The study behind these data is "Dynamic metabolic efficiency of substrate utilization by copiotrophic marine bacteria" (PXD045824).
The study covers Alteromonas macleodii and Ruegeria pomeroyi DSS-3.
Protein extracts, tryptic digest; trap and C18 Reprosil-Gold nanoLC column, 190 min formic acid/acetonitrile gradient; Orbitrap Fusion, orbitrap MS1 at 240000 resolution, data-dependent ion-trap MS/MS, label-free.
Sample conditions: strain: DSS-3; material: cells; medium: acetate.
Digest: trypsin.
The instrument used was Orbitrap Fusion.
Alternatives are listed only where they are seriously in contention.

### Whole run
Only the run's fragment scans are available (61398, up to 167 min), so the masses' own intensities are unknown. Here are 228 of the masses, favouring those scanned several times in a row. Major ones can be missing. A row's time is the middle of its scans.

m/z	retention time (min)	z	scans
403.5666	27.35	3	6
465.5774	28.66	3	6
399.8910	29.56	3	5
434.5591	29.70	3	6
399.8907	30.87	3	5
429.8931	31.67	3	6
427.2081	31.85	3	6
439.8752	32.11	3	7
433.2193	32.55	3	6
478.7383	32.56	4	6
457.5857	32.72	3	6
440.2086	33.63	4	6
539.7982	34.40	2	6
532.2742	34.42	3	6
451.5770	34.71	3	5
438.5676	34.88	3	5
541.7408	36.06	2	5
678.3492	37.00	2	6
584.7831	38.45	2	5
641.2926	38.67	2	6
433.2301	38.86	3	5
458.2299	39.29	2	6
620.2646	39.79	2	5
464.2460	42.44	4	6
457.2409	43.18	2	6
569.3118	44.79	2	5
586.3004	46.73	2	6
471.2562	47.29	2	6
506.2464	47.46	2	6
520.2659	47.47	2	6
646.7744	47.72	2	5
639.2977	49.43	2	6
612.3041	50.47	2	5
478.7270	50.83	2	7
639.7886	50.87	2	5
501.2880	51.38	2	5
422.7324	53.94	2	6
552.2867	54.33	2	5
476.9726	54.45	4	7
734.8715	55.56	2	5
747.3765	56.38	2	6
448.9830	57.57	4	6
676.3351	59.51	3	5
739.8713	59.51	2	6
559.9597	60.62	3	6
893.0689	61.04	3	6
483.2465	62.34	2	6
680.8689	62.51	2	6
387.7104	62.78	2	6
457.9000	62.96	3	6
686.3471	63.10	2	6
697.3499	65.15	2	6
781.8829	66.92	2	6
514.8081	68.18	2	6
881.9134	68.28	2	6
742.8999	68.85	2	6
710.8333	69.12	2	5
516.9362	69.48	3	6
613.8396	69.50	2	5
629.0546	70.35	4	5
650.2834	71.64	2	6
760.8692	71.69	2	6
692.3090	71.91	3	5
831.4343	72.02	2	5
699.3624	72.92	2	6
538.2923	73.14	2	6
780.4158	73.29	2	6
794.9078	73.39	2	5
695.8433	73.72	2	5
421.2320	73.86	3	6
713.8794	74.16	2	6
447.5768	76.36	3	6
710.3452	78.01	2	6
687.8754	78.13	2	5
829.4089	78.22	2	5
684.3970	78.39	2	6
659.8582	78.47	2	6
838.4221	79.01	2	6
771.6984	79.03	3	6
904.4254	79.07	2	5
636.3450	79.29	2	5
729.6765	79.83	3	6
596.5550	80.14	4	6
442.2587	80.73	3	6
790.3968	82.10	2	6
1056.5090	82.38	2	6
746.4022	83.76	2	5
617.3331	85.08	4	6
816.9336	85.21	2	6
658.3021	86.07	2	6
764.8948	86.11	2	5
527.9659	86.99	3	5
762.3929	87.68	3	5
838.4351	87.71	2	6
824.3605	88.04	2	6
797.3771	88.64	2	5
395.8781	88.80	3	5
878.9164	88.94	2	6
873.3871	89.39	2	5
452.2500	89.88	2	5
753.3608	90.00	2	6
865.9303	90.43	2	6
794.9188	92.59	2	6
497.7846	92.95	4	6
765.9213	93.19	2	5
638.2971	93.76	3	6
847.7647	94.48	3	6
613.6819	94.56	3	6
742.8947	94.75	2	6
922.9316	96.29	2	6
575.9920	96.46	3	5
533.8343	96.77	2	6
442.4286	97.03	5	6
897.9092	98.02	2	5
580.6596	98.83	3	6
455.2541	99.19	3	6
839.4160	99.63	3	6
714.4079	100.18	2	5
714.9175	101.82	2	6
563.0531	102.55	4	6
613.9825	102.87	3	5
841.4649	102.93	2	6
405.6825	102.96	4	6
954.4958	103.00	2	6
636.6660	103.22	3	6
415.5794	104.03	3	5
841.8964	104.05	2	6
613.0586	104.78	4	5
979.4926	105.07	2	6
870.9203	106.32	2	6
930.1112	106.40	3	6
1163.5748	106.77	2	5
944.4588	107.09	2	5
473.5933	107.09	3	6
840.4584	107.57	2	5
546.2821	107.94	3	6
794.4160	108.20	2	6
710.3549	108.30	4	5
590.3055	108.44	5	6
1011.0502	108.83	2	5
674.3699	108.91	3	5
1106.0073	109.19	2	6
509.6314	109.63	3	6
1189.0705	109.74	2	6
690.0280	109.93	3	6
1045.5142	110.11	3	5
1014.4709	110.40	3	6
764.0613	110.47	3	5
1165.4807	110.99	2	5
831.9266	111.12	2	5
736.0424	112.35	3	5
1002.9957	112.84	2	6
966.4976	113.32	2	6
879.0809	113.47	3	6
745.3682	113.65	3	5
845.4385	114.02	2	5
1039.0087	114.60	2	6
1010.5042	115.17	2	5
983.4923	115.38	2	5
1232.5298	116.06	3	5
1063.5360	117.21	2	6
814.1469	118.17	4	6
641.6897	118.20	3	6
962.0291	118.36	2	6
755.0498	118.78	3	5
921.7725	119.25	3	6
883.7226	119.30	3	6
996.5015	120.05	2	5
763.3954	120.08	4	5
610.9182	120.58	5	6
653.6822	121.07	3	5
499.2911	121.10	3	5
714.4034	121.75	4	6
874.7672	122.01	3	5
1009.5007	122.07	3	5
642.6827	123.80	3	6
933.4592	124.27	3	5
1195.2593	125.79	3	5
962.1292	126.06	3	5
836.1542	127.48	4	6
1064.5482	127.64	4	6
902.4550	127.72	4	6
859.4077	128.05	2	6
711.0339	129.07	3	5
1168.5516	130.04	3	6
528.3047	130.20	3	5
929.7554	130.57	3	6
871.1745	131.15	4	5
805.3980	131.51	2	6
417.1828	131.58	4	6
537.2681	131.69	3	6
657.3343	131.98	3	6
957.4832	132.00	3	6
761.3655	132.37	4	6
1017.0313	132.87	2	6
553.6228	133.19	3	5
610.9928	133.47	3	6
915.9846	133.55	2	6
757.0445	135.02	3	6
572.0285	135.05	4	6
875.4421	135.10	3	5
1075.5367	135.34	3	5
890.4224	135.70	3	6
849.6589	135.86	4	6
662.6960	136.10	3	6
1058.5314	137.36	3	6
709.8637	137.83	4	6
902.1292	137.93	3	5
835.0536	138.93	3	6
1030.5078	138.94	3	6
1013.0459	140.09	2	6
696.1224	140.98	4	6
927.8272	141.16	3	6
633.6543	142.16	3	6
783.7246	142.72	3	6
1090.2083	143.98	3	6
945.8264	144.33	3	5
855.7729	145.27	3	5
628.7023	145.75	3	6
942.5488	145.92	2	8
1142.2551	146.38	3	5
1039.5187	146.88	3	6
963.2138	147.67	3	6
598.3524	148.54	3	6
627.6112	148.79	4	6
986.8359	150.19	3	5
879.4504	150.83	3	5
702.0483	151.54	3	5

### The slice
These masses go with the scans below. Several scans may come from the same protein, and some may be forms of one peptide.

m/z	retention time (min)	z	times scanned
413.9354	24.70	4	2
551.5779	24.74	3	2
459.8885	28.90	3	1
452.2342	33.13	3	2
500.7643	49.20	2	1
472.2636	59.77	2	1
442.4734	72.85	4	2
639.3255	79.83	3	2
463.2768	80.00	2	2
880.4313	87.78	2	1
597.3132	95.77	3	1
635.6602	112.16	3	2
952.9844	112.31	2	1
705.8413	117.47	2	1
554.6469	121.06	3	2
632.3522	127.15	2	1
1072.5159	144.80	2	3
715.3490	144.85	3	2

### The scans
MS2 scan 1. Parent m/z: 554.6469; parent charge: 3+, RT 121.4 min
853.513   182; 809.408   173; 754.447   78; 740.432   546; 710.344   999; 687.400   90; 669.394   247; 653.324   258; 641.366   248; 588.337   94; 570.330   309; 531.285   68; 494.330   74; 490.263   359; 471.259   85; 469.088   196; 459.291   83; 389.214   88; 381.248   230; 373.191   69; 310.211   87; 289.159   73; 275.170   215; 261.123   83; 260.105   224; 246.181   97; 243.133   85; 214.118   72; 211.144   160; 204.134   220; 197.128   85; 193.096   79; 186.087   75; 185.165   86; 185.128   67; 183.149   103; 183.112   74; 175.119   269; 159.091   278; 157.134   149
Peptide candidates:
1. VPYPIVALVGYTNAGK (confidence 0.99)
Source protein: GTPase HflX (hflX, Q5LRP5)
Labelled peaks: 710.34 is y7, 740.43 is b7, 490.26 is y5, 570.33 is b5, 653.32 is y6, 641.37 is internal-PYPIVA, 669.39 is b6, 381.25 is internal-PIVA, 204.13 is y2, 275.17 is y3, 853.51 is b8, 809.41 is y8, 211.14 is internal-PI, 157.13 is internal-AL-CO, 183.15 is internal-PI-CO, 389.21 is y4, 310.21 is internal-PIV, 471.26 is internal-PYPI, 197.13 is b2, 261.12 is internal-PY, 186.09 is internal-NA, 494.33 is internal-PIVAL, 185.13 is internal-AL

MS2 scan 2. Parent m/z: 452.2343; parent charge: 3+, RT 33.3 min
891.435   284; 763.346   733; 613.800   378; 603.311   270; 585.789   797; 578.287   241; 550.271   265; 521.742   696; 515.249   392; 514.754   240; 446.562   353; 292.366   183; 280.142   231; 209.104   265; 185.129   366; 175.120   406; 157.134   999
Peptide candidates:
1. KALAAHC(+57.02)EEAVR (confidence 0.99)
Source protein: Acyltransferase, putative (SPO1979, Q5LRZ1)
Labelled peaks: 157.13 is internal-AL-CO, 763.35 is y6, 521.74 is y9++, 175.12 is y1, 613.80 is y11++, 185.13 is internal-AL, 446.56 is precursor-NH3+++, 603.31 is y5, 209.10 is internal-AH, 578.29 is y10++, 280.14 is internal-AAH

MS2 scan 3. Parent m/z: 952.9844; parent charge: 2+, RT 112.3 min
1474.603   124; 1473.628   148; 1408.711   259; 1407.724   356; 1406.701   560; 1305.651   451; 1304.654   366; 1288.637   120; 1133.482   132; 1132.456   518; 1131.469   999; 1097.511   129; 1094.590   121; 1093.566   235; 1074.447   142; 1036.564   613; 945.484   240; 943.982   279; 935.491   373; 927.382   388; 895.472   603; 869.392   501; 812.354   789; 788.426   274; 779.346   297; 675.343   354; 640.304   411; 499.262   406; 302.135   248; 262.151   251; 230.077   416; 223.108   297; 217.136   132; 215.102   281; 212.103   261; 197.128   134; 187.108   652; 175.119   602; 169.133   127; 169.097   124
Peptide candidates:
1. DNIRPLVIDFMNTNSR (confidence 0.90)
Source protein: Polyhydroxyalkanoate depolymerase, intracellular (phaZ, Q5LTW9)
Labelled peaks: 895.47 is y15++, 175.12 is y1, 1406.70 is y12, 869.39 is y7, 230.08 is b2, 499.26 is b4, 943.98 is precursor-H2O++, 262.15 is y2, 1097.51 is y9
Probable second peptide in the scan: DVSYNAADDTFSVDNLGFDGDNTYSR, 3+, precursor 953.40. Ions: 215.10 is b2, 302.14 is b3, 640.30 is y5, 812.35 is y7, 927.38 is y8, 1074.45 is y9, 1131.47 is y10, 1473.63 is y13

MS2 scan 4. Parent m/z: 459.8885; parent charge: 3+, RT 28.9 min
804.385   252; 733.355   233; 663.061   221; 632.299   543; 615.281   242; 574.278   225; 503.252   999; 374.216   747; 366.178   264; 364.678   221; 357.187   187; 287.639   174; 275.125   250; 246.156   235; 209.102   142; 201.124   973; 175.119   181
Peptide candidates:
1. DIHHAATEEQAR (confidence 0.99)
Source protein: GTPase HflX (hflX, Q5LRP5)
Labelled peaks: 503.25 is y4, 201.12 is a2, 374.22 is y3, 632.30 is y5, 366.18 is b3, 804.39 is y7, 275.13 is internal-HH, 615.28 is y5-NH3, 246.16 is y2, 733.36 is y6, 574.28 is b5, 364.68 is b7-H2O++, 357.19 is y3-NH3, 175.12 is y1, 287.64 is b5++, 209.10 is internal-HA

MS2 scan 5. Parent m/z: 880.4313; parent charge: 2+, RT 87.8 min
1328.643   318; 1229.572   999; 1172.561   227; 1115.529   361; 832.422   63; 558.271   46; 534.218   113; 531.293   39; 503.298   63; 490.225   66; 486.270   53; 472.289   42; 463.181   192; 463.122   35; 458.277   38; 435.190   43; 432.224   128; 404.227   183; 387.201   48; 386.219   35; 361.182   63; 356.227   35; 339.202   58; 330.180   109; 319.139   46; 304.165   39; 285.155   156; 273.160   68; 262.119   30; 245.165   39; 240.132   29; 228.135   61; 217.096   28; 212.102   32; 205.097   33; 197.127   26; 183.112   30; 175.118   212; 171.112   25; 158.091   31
Peptide candidates:
1. GGLGFVGGPGETQIEADR (confidence 0.99)
Source protein: GTPase HflX (hflX, Q5LRP5)
Labelled peaks: 1229.57 is y12, 1115.53 is y10, 1328.64 is y13, 1172.56 is y11, 175.12 is y1, 404.23 is a5, 285.16 is b4, 432.22 is b5, 490.23 is y4, 361.18 is y3, 503.30 is a6, 832.42 is y7, 228.14 is b3, 558.27 is y10++, 531.29 is b6, 304.17 is internal-GFV, 205.10 is internal-GF, 212.10 is internal-GGP, 158.09 is y1-NH3, 171.11 is internal-GL

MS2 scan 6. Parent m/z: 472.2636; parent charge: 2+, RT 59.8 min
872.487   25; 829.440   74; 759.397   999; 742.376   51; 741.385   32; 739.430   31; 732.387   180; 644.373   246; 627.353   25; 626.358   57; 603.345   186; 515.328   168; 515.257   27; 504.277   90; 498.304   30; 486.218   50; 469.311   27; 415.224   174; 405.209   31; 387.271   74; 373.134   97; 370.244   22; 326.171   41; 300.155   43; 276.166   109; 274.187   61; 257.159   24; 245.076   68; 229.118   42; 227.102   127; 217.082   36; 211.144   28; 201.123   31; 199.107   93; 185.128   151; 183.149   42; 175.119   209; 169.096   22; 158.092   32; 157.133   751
Peptide candidates:
1. AIDEQLVR (confidence 0.99)
Source protein: GTPase HflX (hflX, Q5LRP5)
Labelled peaks: 759.40 is y6, 157.13 is a2, 644.37 is y5, 175.12 is y1, 515.33 is y4, 185.13 is b2, 373.13 is internal-DEQ, 387.27 is y3, 245.08 is internal-DE, 274.19 is y2, 626.36 is y5-H2O, 742.38 is y6-NH3, 486.22 is internal-IDEQ, 300.16 is b3, 229.12 is internal-ID, 217.08 is internal-DE-CO, 158.09 is y1-NH3, 741.39 is y6-H2O, 201.12 is internal-ID-CO, 498.30 is y4-NH3, 872.49 is y7, 257.16 is y2-NH3, 370.24 is y3-NH3
Probable second peptide in the scan: LPEVVETR, 2+, precursor 471.77. Ions: 211.14 is b2, 276.17 is y2, 405.21 is y3, 504.28 is y4, 603.35 is y5, 732.39 is y6, 829.44 is y7

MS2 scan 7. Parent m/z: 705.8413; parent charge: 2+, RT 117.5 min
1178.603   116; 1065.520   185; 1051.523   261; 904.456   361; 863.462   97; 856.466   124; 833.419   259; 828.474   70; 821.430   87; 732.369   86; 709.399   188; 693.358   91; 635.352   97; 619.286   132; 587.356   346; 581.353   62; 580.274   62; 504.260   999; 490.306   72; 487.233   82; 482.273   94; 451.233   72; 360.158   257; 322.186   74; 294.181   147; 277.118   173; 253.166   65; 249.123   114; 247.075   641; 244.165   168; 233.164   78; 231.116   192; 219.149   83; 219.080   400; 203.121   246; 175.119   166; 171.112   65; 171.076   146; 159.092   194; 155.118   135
Peptide candidates:
1. DMLFATLDPTMR (confidence 0.99)
Source protein: GTPase HflX (hflX, Q5LRP5)
Labelled peaks: 504.26 is y4, 247.08 is b2, 219.08 is a2, 904.46 is y8, 1051.52 is y9, 833.42 is y7, 360.16 is b3, 175.12 is y1, 619.29 is y5, 732.37 is y6, 487.23 is y4-NH3
Probable second peptide in the scan: VMISDAVLEEFR, 2+, precursor 704.86. Ions: 231.12 is b2, 322.19 is y2, 451.23 is y3, 580.27 is y4, 693.36 is y5, 863.46 is y7, 1065.52 is y9, 1178.60 is y10

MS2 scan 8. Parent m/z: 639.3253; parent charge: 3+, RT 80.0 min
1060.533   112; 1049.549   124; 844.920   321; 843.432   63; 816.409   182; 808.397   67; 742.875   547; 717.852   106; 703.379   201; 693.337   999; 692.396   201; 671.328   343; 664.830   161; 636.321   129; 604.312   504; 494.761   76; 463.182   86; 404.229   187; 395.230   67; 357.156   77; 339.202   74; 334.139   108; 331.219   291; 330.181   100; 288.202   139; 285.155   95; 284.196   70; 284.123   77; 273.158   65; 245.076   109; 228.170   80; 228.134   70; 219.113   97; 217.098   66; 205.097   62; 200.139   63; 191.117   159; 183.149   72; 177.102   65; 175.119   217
Compared with scan 5, this peptide measures about 156.11 Da heavier. Recurring here: that scan's b3, b4 and y1. Shifted by that mass, divided by the ion's charge: scan 5's y10++ to 636.32 (y11++ here).
Peptide candidates:
1. GGLGFVGGPGETQIEADRR (confidence 0.99)
Source protein: GTPase HflX (hflX, Q5LRP5)
Labelled peaks: 693.34 is y13++, 742.88 is y14++, 844.92 is y16++, 331.22 is y2, 175.12 is y1, 816.41 is y15++, 664.83 is y12++, 636.32 is y11++, 285.16 is b4, 284.12 is internal-PGE, 494.76 is y8++, 228.13 is b3, 177.10 is internal-GF-CO, 200.14 is a3, 205.10 is internal-GF
Probable second peptide in the scan: FADEIVPMQTK, 2+, precursor 639.82. Ions: 219.11 is b2, 334.14 is b3, 463.18 is b4, 604.31 is y5, 703.38 is y6, 1060.53 is y9

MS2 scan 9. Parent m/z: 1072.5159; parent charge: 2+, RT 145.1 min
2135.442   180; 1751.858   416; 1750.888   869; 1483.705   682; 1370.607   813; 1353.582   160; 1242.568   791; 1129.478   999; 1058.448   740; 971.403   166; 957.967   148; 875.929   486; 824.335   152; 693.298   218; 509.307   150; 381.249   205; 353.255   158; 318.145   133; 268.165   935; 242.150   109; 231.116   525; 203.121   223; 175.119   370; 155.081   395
Peptide candidates:
1. MVYPGLLQLASFMSMNADR (confidence 0.99)
Source protein: Polyhydroxyalkanoate depolymerase, intracellular (phaZ, Q5LTW9)
Labelled peaks: 1129.48 is y10, 268.17 is internal-PGL, 1750.89 is y16, 1370.61 is y12, 1242.57 is y11, 1058.45 is y9, 1483.71 is y13, 231.12 is b2, 875.93 is y16++, 155.08 is internal-PG, 175.12 is y1, 203.12 is a2, 693.30 is y6, 381.25 is internal-PGLL, 971.40 is y8, 1353.58 is y12-NH3, 824.34 is y7, 509.31 is internal-PGLLQ, 318.15 is internal-YPG, 242.15 is internal-LQ

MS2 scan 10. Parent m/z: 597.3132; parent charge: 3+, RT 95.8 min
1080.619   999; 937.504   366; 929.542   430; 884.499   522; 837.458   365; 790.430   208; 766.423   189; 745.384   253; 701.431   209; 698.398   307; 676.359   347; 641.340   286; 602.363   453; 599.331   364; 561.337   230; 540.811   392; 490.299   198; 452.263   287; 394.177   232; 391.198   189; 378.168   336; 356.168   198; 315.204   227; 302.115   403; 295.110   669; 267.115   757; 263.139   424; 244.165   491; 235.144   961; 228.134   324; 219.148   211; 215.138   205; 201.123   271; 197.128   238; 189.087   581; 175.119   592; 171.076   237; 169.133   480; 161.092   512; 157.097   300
Peptide candidates:
1. STMYVQPVSVVFHAPK (confidence 0.99)
Source protein: Acyltransferase, putative (SPO1979, Q5LRZ1)
Labelled peaks: 1080.62 is y10, 189.09 is b2, 884.50 is y8, 161.09 is a2, 244.17 is y2, 302.12 is b3-H2O, 540.81 is y10++, 599.33 is y5, 698.40 is y6, 452.26 is y4, 171.08 is b2-H2O, 394.18 is internal-MYV, 315.20 is y3, 391.20 is internal-YVQ
Probable second peptide in the scan: YVDLVSGIAVR, 2+, precursor 596.34. Ions: 175.12 is y1, 263.14 is b2, 378.17 is b3, 602.36 is y6, 701.43 is y7, 929.54 is y9

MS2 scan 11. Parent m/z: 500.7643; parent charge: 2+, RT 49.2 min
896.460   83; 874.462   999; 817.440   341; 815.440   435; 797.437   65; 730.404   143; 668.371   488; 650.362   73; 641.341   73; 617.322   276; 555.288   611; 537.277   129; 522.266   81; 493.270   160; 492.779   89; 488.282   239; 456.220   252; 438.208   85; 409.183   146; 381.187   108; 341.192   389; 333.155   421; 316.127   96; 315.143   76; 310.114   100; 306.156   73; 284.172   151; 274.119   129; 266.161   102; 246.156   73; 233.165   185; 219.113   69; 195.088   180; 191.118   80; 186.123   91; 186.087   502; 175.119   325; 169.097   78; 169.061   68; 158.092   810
Peptide candidates:
1. NAFIVDGHK (confidence 0.99)
Source protein: Polyhydroxyalkanoate depolymerase, intracellular (phaZ, Q5LTW9)
Labelled peaks: 158.09 is a2, 555.29 is y5, 186.09 is b2, 668.37 is y6, 815.44 is y7, 333.16 is b3, 341.19 is y3, 456.22 is y4, 195.09 is internal-GH, 284.17 is y2, 409.18 is internal-VDGH, 537.28 is y5-H2O, 266.16 is y2-H2O, 310.11 is internal-DGH, 316.13 is b3-NH3, 438.21 is y4-H2O, 191.12 is internal-AF-CO, 315.14 is b3-H2O, 650.36 is y6-H2O, 219.11 is internal-AF, 169.06 is b2-NH3, 797.44 is y7-H2O

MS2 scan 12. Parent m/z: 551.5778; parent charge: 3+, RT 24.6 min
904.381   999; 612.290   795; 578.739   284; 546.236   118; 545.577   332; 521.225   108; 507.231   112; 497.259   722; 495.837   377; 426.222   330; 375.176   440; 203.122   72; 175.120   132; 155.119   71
Peptide candidates:
1. VMRDEASDHDAHNR (confidence 0.90)
Source protein: Polyhydroxyalkanoate depolymerase, intracellular (phaZ, Q5LTW9)
Labelled peaks: 904.38 is b8, 612.29 is y5, 497.26 is y4, 375.18 is y6++, 545.58 is precursor-H2O+++, 426.22 is y3, 578.74 is b10++, 175.12 is y1, 521.23 is b9++, 203.12 is a2

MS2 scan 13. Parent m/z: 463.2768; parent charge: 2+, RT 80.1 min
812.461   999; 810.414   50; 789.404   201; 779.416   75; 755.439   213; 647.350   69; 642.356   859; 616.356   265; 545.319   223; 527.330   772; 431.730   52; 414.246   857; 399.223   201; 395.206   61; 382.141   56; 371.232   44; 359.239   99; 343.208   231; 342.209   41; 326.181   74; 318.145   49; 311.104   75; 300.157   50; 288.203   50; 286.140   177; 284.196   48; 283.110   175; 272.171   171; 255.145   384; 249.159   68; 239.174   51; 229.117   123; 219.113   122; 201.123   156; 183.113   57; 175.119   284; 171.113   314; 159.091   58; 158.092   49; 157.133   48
Peptide candidates:
1. IGLDIAAPR (confidence 0.90)
Labelled peaks: 812.46 is y8, 642.36 is y6, 414.25 is y4, 527.33 is y5, 255.15 is y2-NH3, 171.11 is b2, 175.12 is y1, 343.21 is y3, 755.44 is y7, 399.22 is b4, 286.14 is internal-GLD, 272.17 is y2, 201.12 is internal-LD-CO, 229.12 is internal-LD, 326.18 is y3-NH3, 300.16 is internal-DIA, 158.09 is y1-NH3, 284.20 is b3

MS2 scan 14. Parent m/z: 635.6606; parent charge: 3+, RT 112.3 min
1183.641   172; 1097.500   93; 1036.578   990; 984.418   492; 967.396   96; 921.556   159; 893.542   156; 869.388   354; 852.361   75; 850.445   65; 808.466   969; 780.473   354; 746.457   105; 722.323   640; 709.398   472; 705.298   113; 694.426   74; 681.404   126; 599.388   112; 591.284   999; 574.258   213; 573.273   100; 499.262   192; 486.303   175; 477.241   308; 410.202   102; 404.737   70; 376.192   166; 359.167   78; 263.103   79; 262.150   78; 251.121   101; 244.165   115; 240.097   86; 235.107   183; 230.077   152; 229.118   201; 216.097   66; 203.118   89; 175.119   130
The same neutral mass as scan 3, at another charge and at about the same time. Recurring here: scan 3's b2, b4, y1, y2, y7 and y9.
Peptide candidates:
1. DNIRPLVIDFMNTNSR (confidence 0.99)
Source protein: Polyhydroxyalkanoate depolymerase, intracellular (phaZ, Q5LTW9)
Labelled peaks: 591.28 is y5, 1036.58 is b9, 808.47 is b7, 722.32 is y6, 984.42 is y8, 709.40 is b6, 780.47 is a7, 869.39 is y7, 477.24 is y4, 574.26 is y5-NH3, 229.12 is internal-ID, 499.26 is b4, 235.11 is internal-DF-CO, 1183.64 is b10, 376.19 is y3, 921.56 is b8, 230.08 is b2, 175.12 is y1, 681.40 is a6, 705.30 is y6-NH3, 573.27 is y5-H2O, 967.40 is y8-NH3, 1097.50 is y9, 263.10 is internal-DF, 359.17 is y3-NH3, 262.15 is y2, 852.36 is y7-NH3, 404.74 is b7++, 216.10 is internal-NT

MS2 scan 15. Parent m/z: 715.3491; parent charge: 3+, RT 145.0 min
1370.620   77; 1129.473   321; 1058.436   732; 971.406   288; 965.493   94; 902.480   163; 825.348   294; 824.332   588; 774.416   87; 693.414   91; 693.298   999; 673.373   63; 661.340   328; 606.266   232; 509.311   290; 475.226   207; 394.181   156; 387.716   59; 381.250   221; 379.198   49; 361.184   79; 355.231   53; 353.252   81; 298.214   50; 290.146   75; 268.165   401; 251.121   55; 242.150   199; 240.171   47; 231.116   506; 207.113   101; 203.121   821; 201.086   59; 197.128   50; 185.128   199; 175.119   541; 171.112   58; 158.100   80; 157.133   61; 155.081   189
The same neutral mass as scan 9, in a different charge state and at about the same time. The peaks in common include that scan's b2, y1, y6, y7, y8, y9, y10 and y12.
Peptide candidates:
1. MVYPGLLQLASFMSMNADR (confidence 0.99)
Source protein: Polyhydroxyalkanoate depolymerase, intracellular (phaZ, Q5LTW9)
Labelled peaks: 693.30 is y6, 203.12 is a2, 1058.44 is y9, 824.33 is y7, 175.12 is y1, 231.12 is b2, 268.17 is internal-PGL, 661.34 is b6, 1129.47 is y10, 509.31 is internal-PGLLQ, 971.41 is y8, 606.27 is y5, 381.25 is internal-PGLL, 475.23 is y4, 185.13 is internal-LA, 242.15 is internal-LQ, 155.08 is internal-PG, 902.48 is b8, 394.18 is b3, 774.42 is b7, 361.18 is y3, 1370.62 is y12, 290.15 is y2, 157.13 is internal-LA-CO, 171.11 is internal-GL

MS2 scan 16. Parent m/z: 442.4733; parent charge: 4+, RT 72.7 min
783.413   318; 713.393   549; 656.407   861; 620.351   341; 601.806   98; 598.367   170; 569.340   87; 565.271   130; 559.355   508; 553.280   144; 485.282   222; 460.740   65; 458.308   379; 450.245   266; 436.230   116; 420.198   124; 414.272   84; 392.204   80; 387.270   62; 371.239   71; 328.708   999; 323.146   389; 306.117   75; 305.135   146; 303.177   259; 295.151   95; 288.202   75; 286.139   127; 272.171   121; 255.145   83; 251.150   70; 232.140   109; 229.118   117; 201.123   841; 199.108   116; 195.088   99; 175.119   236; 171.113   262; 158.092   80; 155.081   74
Peptide candidates:
1. ANHLEPGAGHYGIFAGR (confidence 0.99)
Source protein: Polyhydroxyalkanoate depolymerase, intracellular (phaZ, Q5LTW9)
Labelled peaks: 323.15 is b3, 620.35 is y6, 783.41 is y7, 450.25 is y4, 303.18 is y3, 175.12 is y1, 305.14 is b3-H2O, 553.28 is y11++, 565.27 is b5, 420.20 is internal-PGAGH, 436.23 is b4, 232.14 is y2, 601.81 is y12++, 295.15 is a3, 158.09 is a2, 306.12 is b3-NH3, 460.74 is y8++

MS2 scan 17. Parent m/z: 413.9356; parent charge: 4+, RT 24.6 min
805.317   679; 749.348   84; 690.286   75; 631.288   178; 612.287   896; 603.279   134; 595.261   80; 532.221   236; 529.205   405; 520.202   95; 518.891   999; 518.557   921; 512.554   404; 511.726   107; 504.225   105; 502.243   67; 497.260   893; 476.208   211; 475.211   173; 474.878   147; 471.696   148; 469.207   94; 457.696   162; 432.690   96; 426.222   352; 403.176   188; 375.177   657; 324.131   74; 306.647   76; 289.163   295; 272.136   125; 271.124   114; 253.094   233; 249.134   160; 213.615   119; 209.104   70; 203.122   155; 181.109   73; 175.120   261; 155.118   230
Same neutral mass as scan 12, in a different charge state and at about the same time. Recurring here: that scan's y1, y3, y4, y5 and y6++.
Peptide candidates:
1. VMRDEASDHDAHNR (confidence 0.99)
Source protein: Polyhydroxyalkanoate depolymerase, intracellular (phaZ, Q5LTW9)
Labelled peaks: 518.89 is y13+++ iso1, 518.56 is y13+++, 612.29 is y5, 497.26 is y4, 375.18 is y6++, 426.22 is y3, 289.16 is y2, 175.12 is y1, 532.22 is internal-MRDE, 253.09 is internal-DH, 476.21 is y8++, 403.18 is internal-MRD, 631.29 is b5, 475.21 is y12+++ iso1, 249.13 is y4++, 203.12 is a2, 474.88 is y12+++, 272.14 is y2-NH3, 213.62 is y3++, 511.73 is y9++, 432.69 is y7++, 749.35 is y6, 595.26 is y5-NH3, 306.65 is y5++, 324.13 is internal-HDA, 181.11 is internal-AH-CO, 209.10 is internal-AH, 502.24 is b4

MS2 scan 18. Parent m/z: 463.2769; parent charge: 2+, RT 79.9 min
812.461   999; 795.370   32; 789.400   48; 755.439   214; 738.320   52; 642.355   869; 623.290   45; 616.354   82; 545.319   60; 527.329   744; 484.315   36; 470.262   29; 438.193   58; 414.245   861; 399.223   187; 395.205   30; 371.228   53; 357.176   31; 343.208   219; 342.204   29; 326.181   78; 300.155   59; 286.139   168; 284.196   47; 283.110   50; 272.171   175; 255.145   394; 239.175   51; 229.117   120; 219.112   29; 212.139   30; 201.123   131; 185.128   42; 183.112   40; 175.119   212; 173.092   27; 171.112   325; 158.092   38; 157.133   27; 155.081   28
The same precursor as scan 13 and at about the same time. Recurring here: that scan's y1, y2, y3, y4, y5, y6, y7 and y8.
Peptide candidates:
1. IGLDIAAPR (confidence 0.90)
Labelled peaks: 812.46 is y8, 642.36 is y6, 414.25 is y4, 527.33 is y5, 255.15 is y2-NH3, 171.11 is b2, 343.21 is y3, 755.44 is y7, 175.12 is y1, 399.22 is b4, 272.17 is y2, 286.14 is internal-GLD, 201.12 is internal-LD-CO, 229.12 is internal-LD, 326.18 is y3-NH3, 300.16 is internal-DIA, 371.23 is a4, 284.20 is b3, 185.13 is internal-IA, 158.09 is y1-NH3, 342.20 is internal-LDI, 157.13 is internal-IA-CO

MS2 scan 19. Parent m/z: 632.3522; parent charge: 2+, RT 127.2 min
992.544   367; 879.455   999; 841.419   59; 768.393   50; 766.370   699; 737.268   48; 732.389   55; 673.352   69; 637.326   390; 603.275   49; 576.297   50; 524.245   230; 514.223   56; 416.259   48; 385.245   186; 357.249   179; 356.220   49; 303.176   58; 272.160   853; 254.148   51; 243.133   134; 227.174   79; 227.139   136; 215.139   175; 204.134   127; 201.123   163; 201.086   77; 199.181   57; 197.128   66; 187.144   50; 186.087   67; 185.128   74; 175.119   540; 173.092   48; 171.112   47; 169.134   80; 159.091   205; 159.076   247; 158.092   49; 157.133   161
Peptide candidates:
1. TGLILEIFSDR (confidence 0.99)
Source protein: GTPase HflX (hflX, Q5LRP5)
Labelled peaks: 879.46 is y7, 272.16 is b3, 766.37 is y6, 175.12 is y1, 637.33 is y5, 992.54 is y8, 159.08 is b2, 524.25 is y4, 385.25 is b4, 357.25 is a4, 215.14 is internal-LE-CO, 243.13 is internal-LE, 227.17 is internal-LI, 199.18 is internal-LI-CO, 254.15 is b3-H2O, 356.22 is internal-ILE, 158.09 is y1-NH3, 171.11 is internal-GL

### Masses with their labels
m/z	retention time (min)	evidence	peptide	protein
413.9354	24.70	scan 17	VMRDEASDHDAHNR	phaZ
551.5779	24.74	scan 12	VMRDEASDHDAHNR	phaZ
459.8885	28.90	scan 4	DIHHAATEEQAR	hflX
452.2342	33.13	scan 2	KALAAHC(+57.02)EEAVR	Acyltransferase, putative (Q5LRZ1)
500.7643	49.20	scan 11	NAFIVDGHK	phaZ
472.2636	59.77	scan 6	AIDEQLVR	hflX
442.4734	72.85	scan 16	ANHLEPGAGHYGIFAGR	phaZ
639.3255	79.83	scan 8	GGLGFVGGPGETQIEADRR	hflX
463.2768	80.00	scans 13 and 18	IGLDIAAPR	-
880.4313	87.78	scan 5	GGLGFVGGPGETQIEADR	hflX
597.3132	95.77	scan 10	STMYVQPVSVVFHAPK	Acyltransferase, putative (Q5LRZ1)
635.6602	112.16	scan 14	DNIRPLVIDFMNTNSR	phaZ
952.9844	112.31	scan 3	DNIRPLVIDFMNTNSR	phaZ
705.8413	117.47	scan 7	DMLFATLDPTMR	hflX
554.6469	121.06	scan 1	VPYPIVALVGYTNAGK	hflX
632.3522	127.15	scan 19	TGLILEIFSDR	hflX
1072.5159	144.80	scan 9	MVYPGLLQLASFMSMNADR	phaZ
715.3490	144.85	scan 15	MVYPGLLQLASFMSMNADR	phaZ

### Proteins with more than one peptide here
- Scans 1, 4, 5, 6, 7, 8 and 19: 7 peptides of GTPase HflX (hflX, Q5LRP5). These scans cover residues 109-119, 153-179, 201-216, 232-243 and 291-302 of its 424 residues.
- Scans 2 and 10: 2 peptides of Acyltransferase, putative (SPO1979, Q5LRZ1). These scans cover residues 193-208 and 256-267 of its 277 residues.
- Scans 3, 9, 11, 12, 14, 15, 16 and 17: 5 peptides of Polyhydroxyalkanoate depolymerase, intracellular (phaZ, Q5LTW9). These scans cover residues 249-267, 279-292, 324-332, 375-391 and 395-410 of its 424 residues.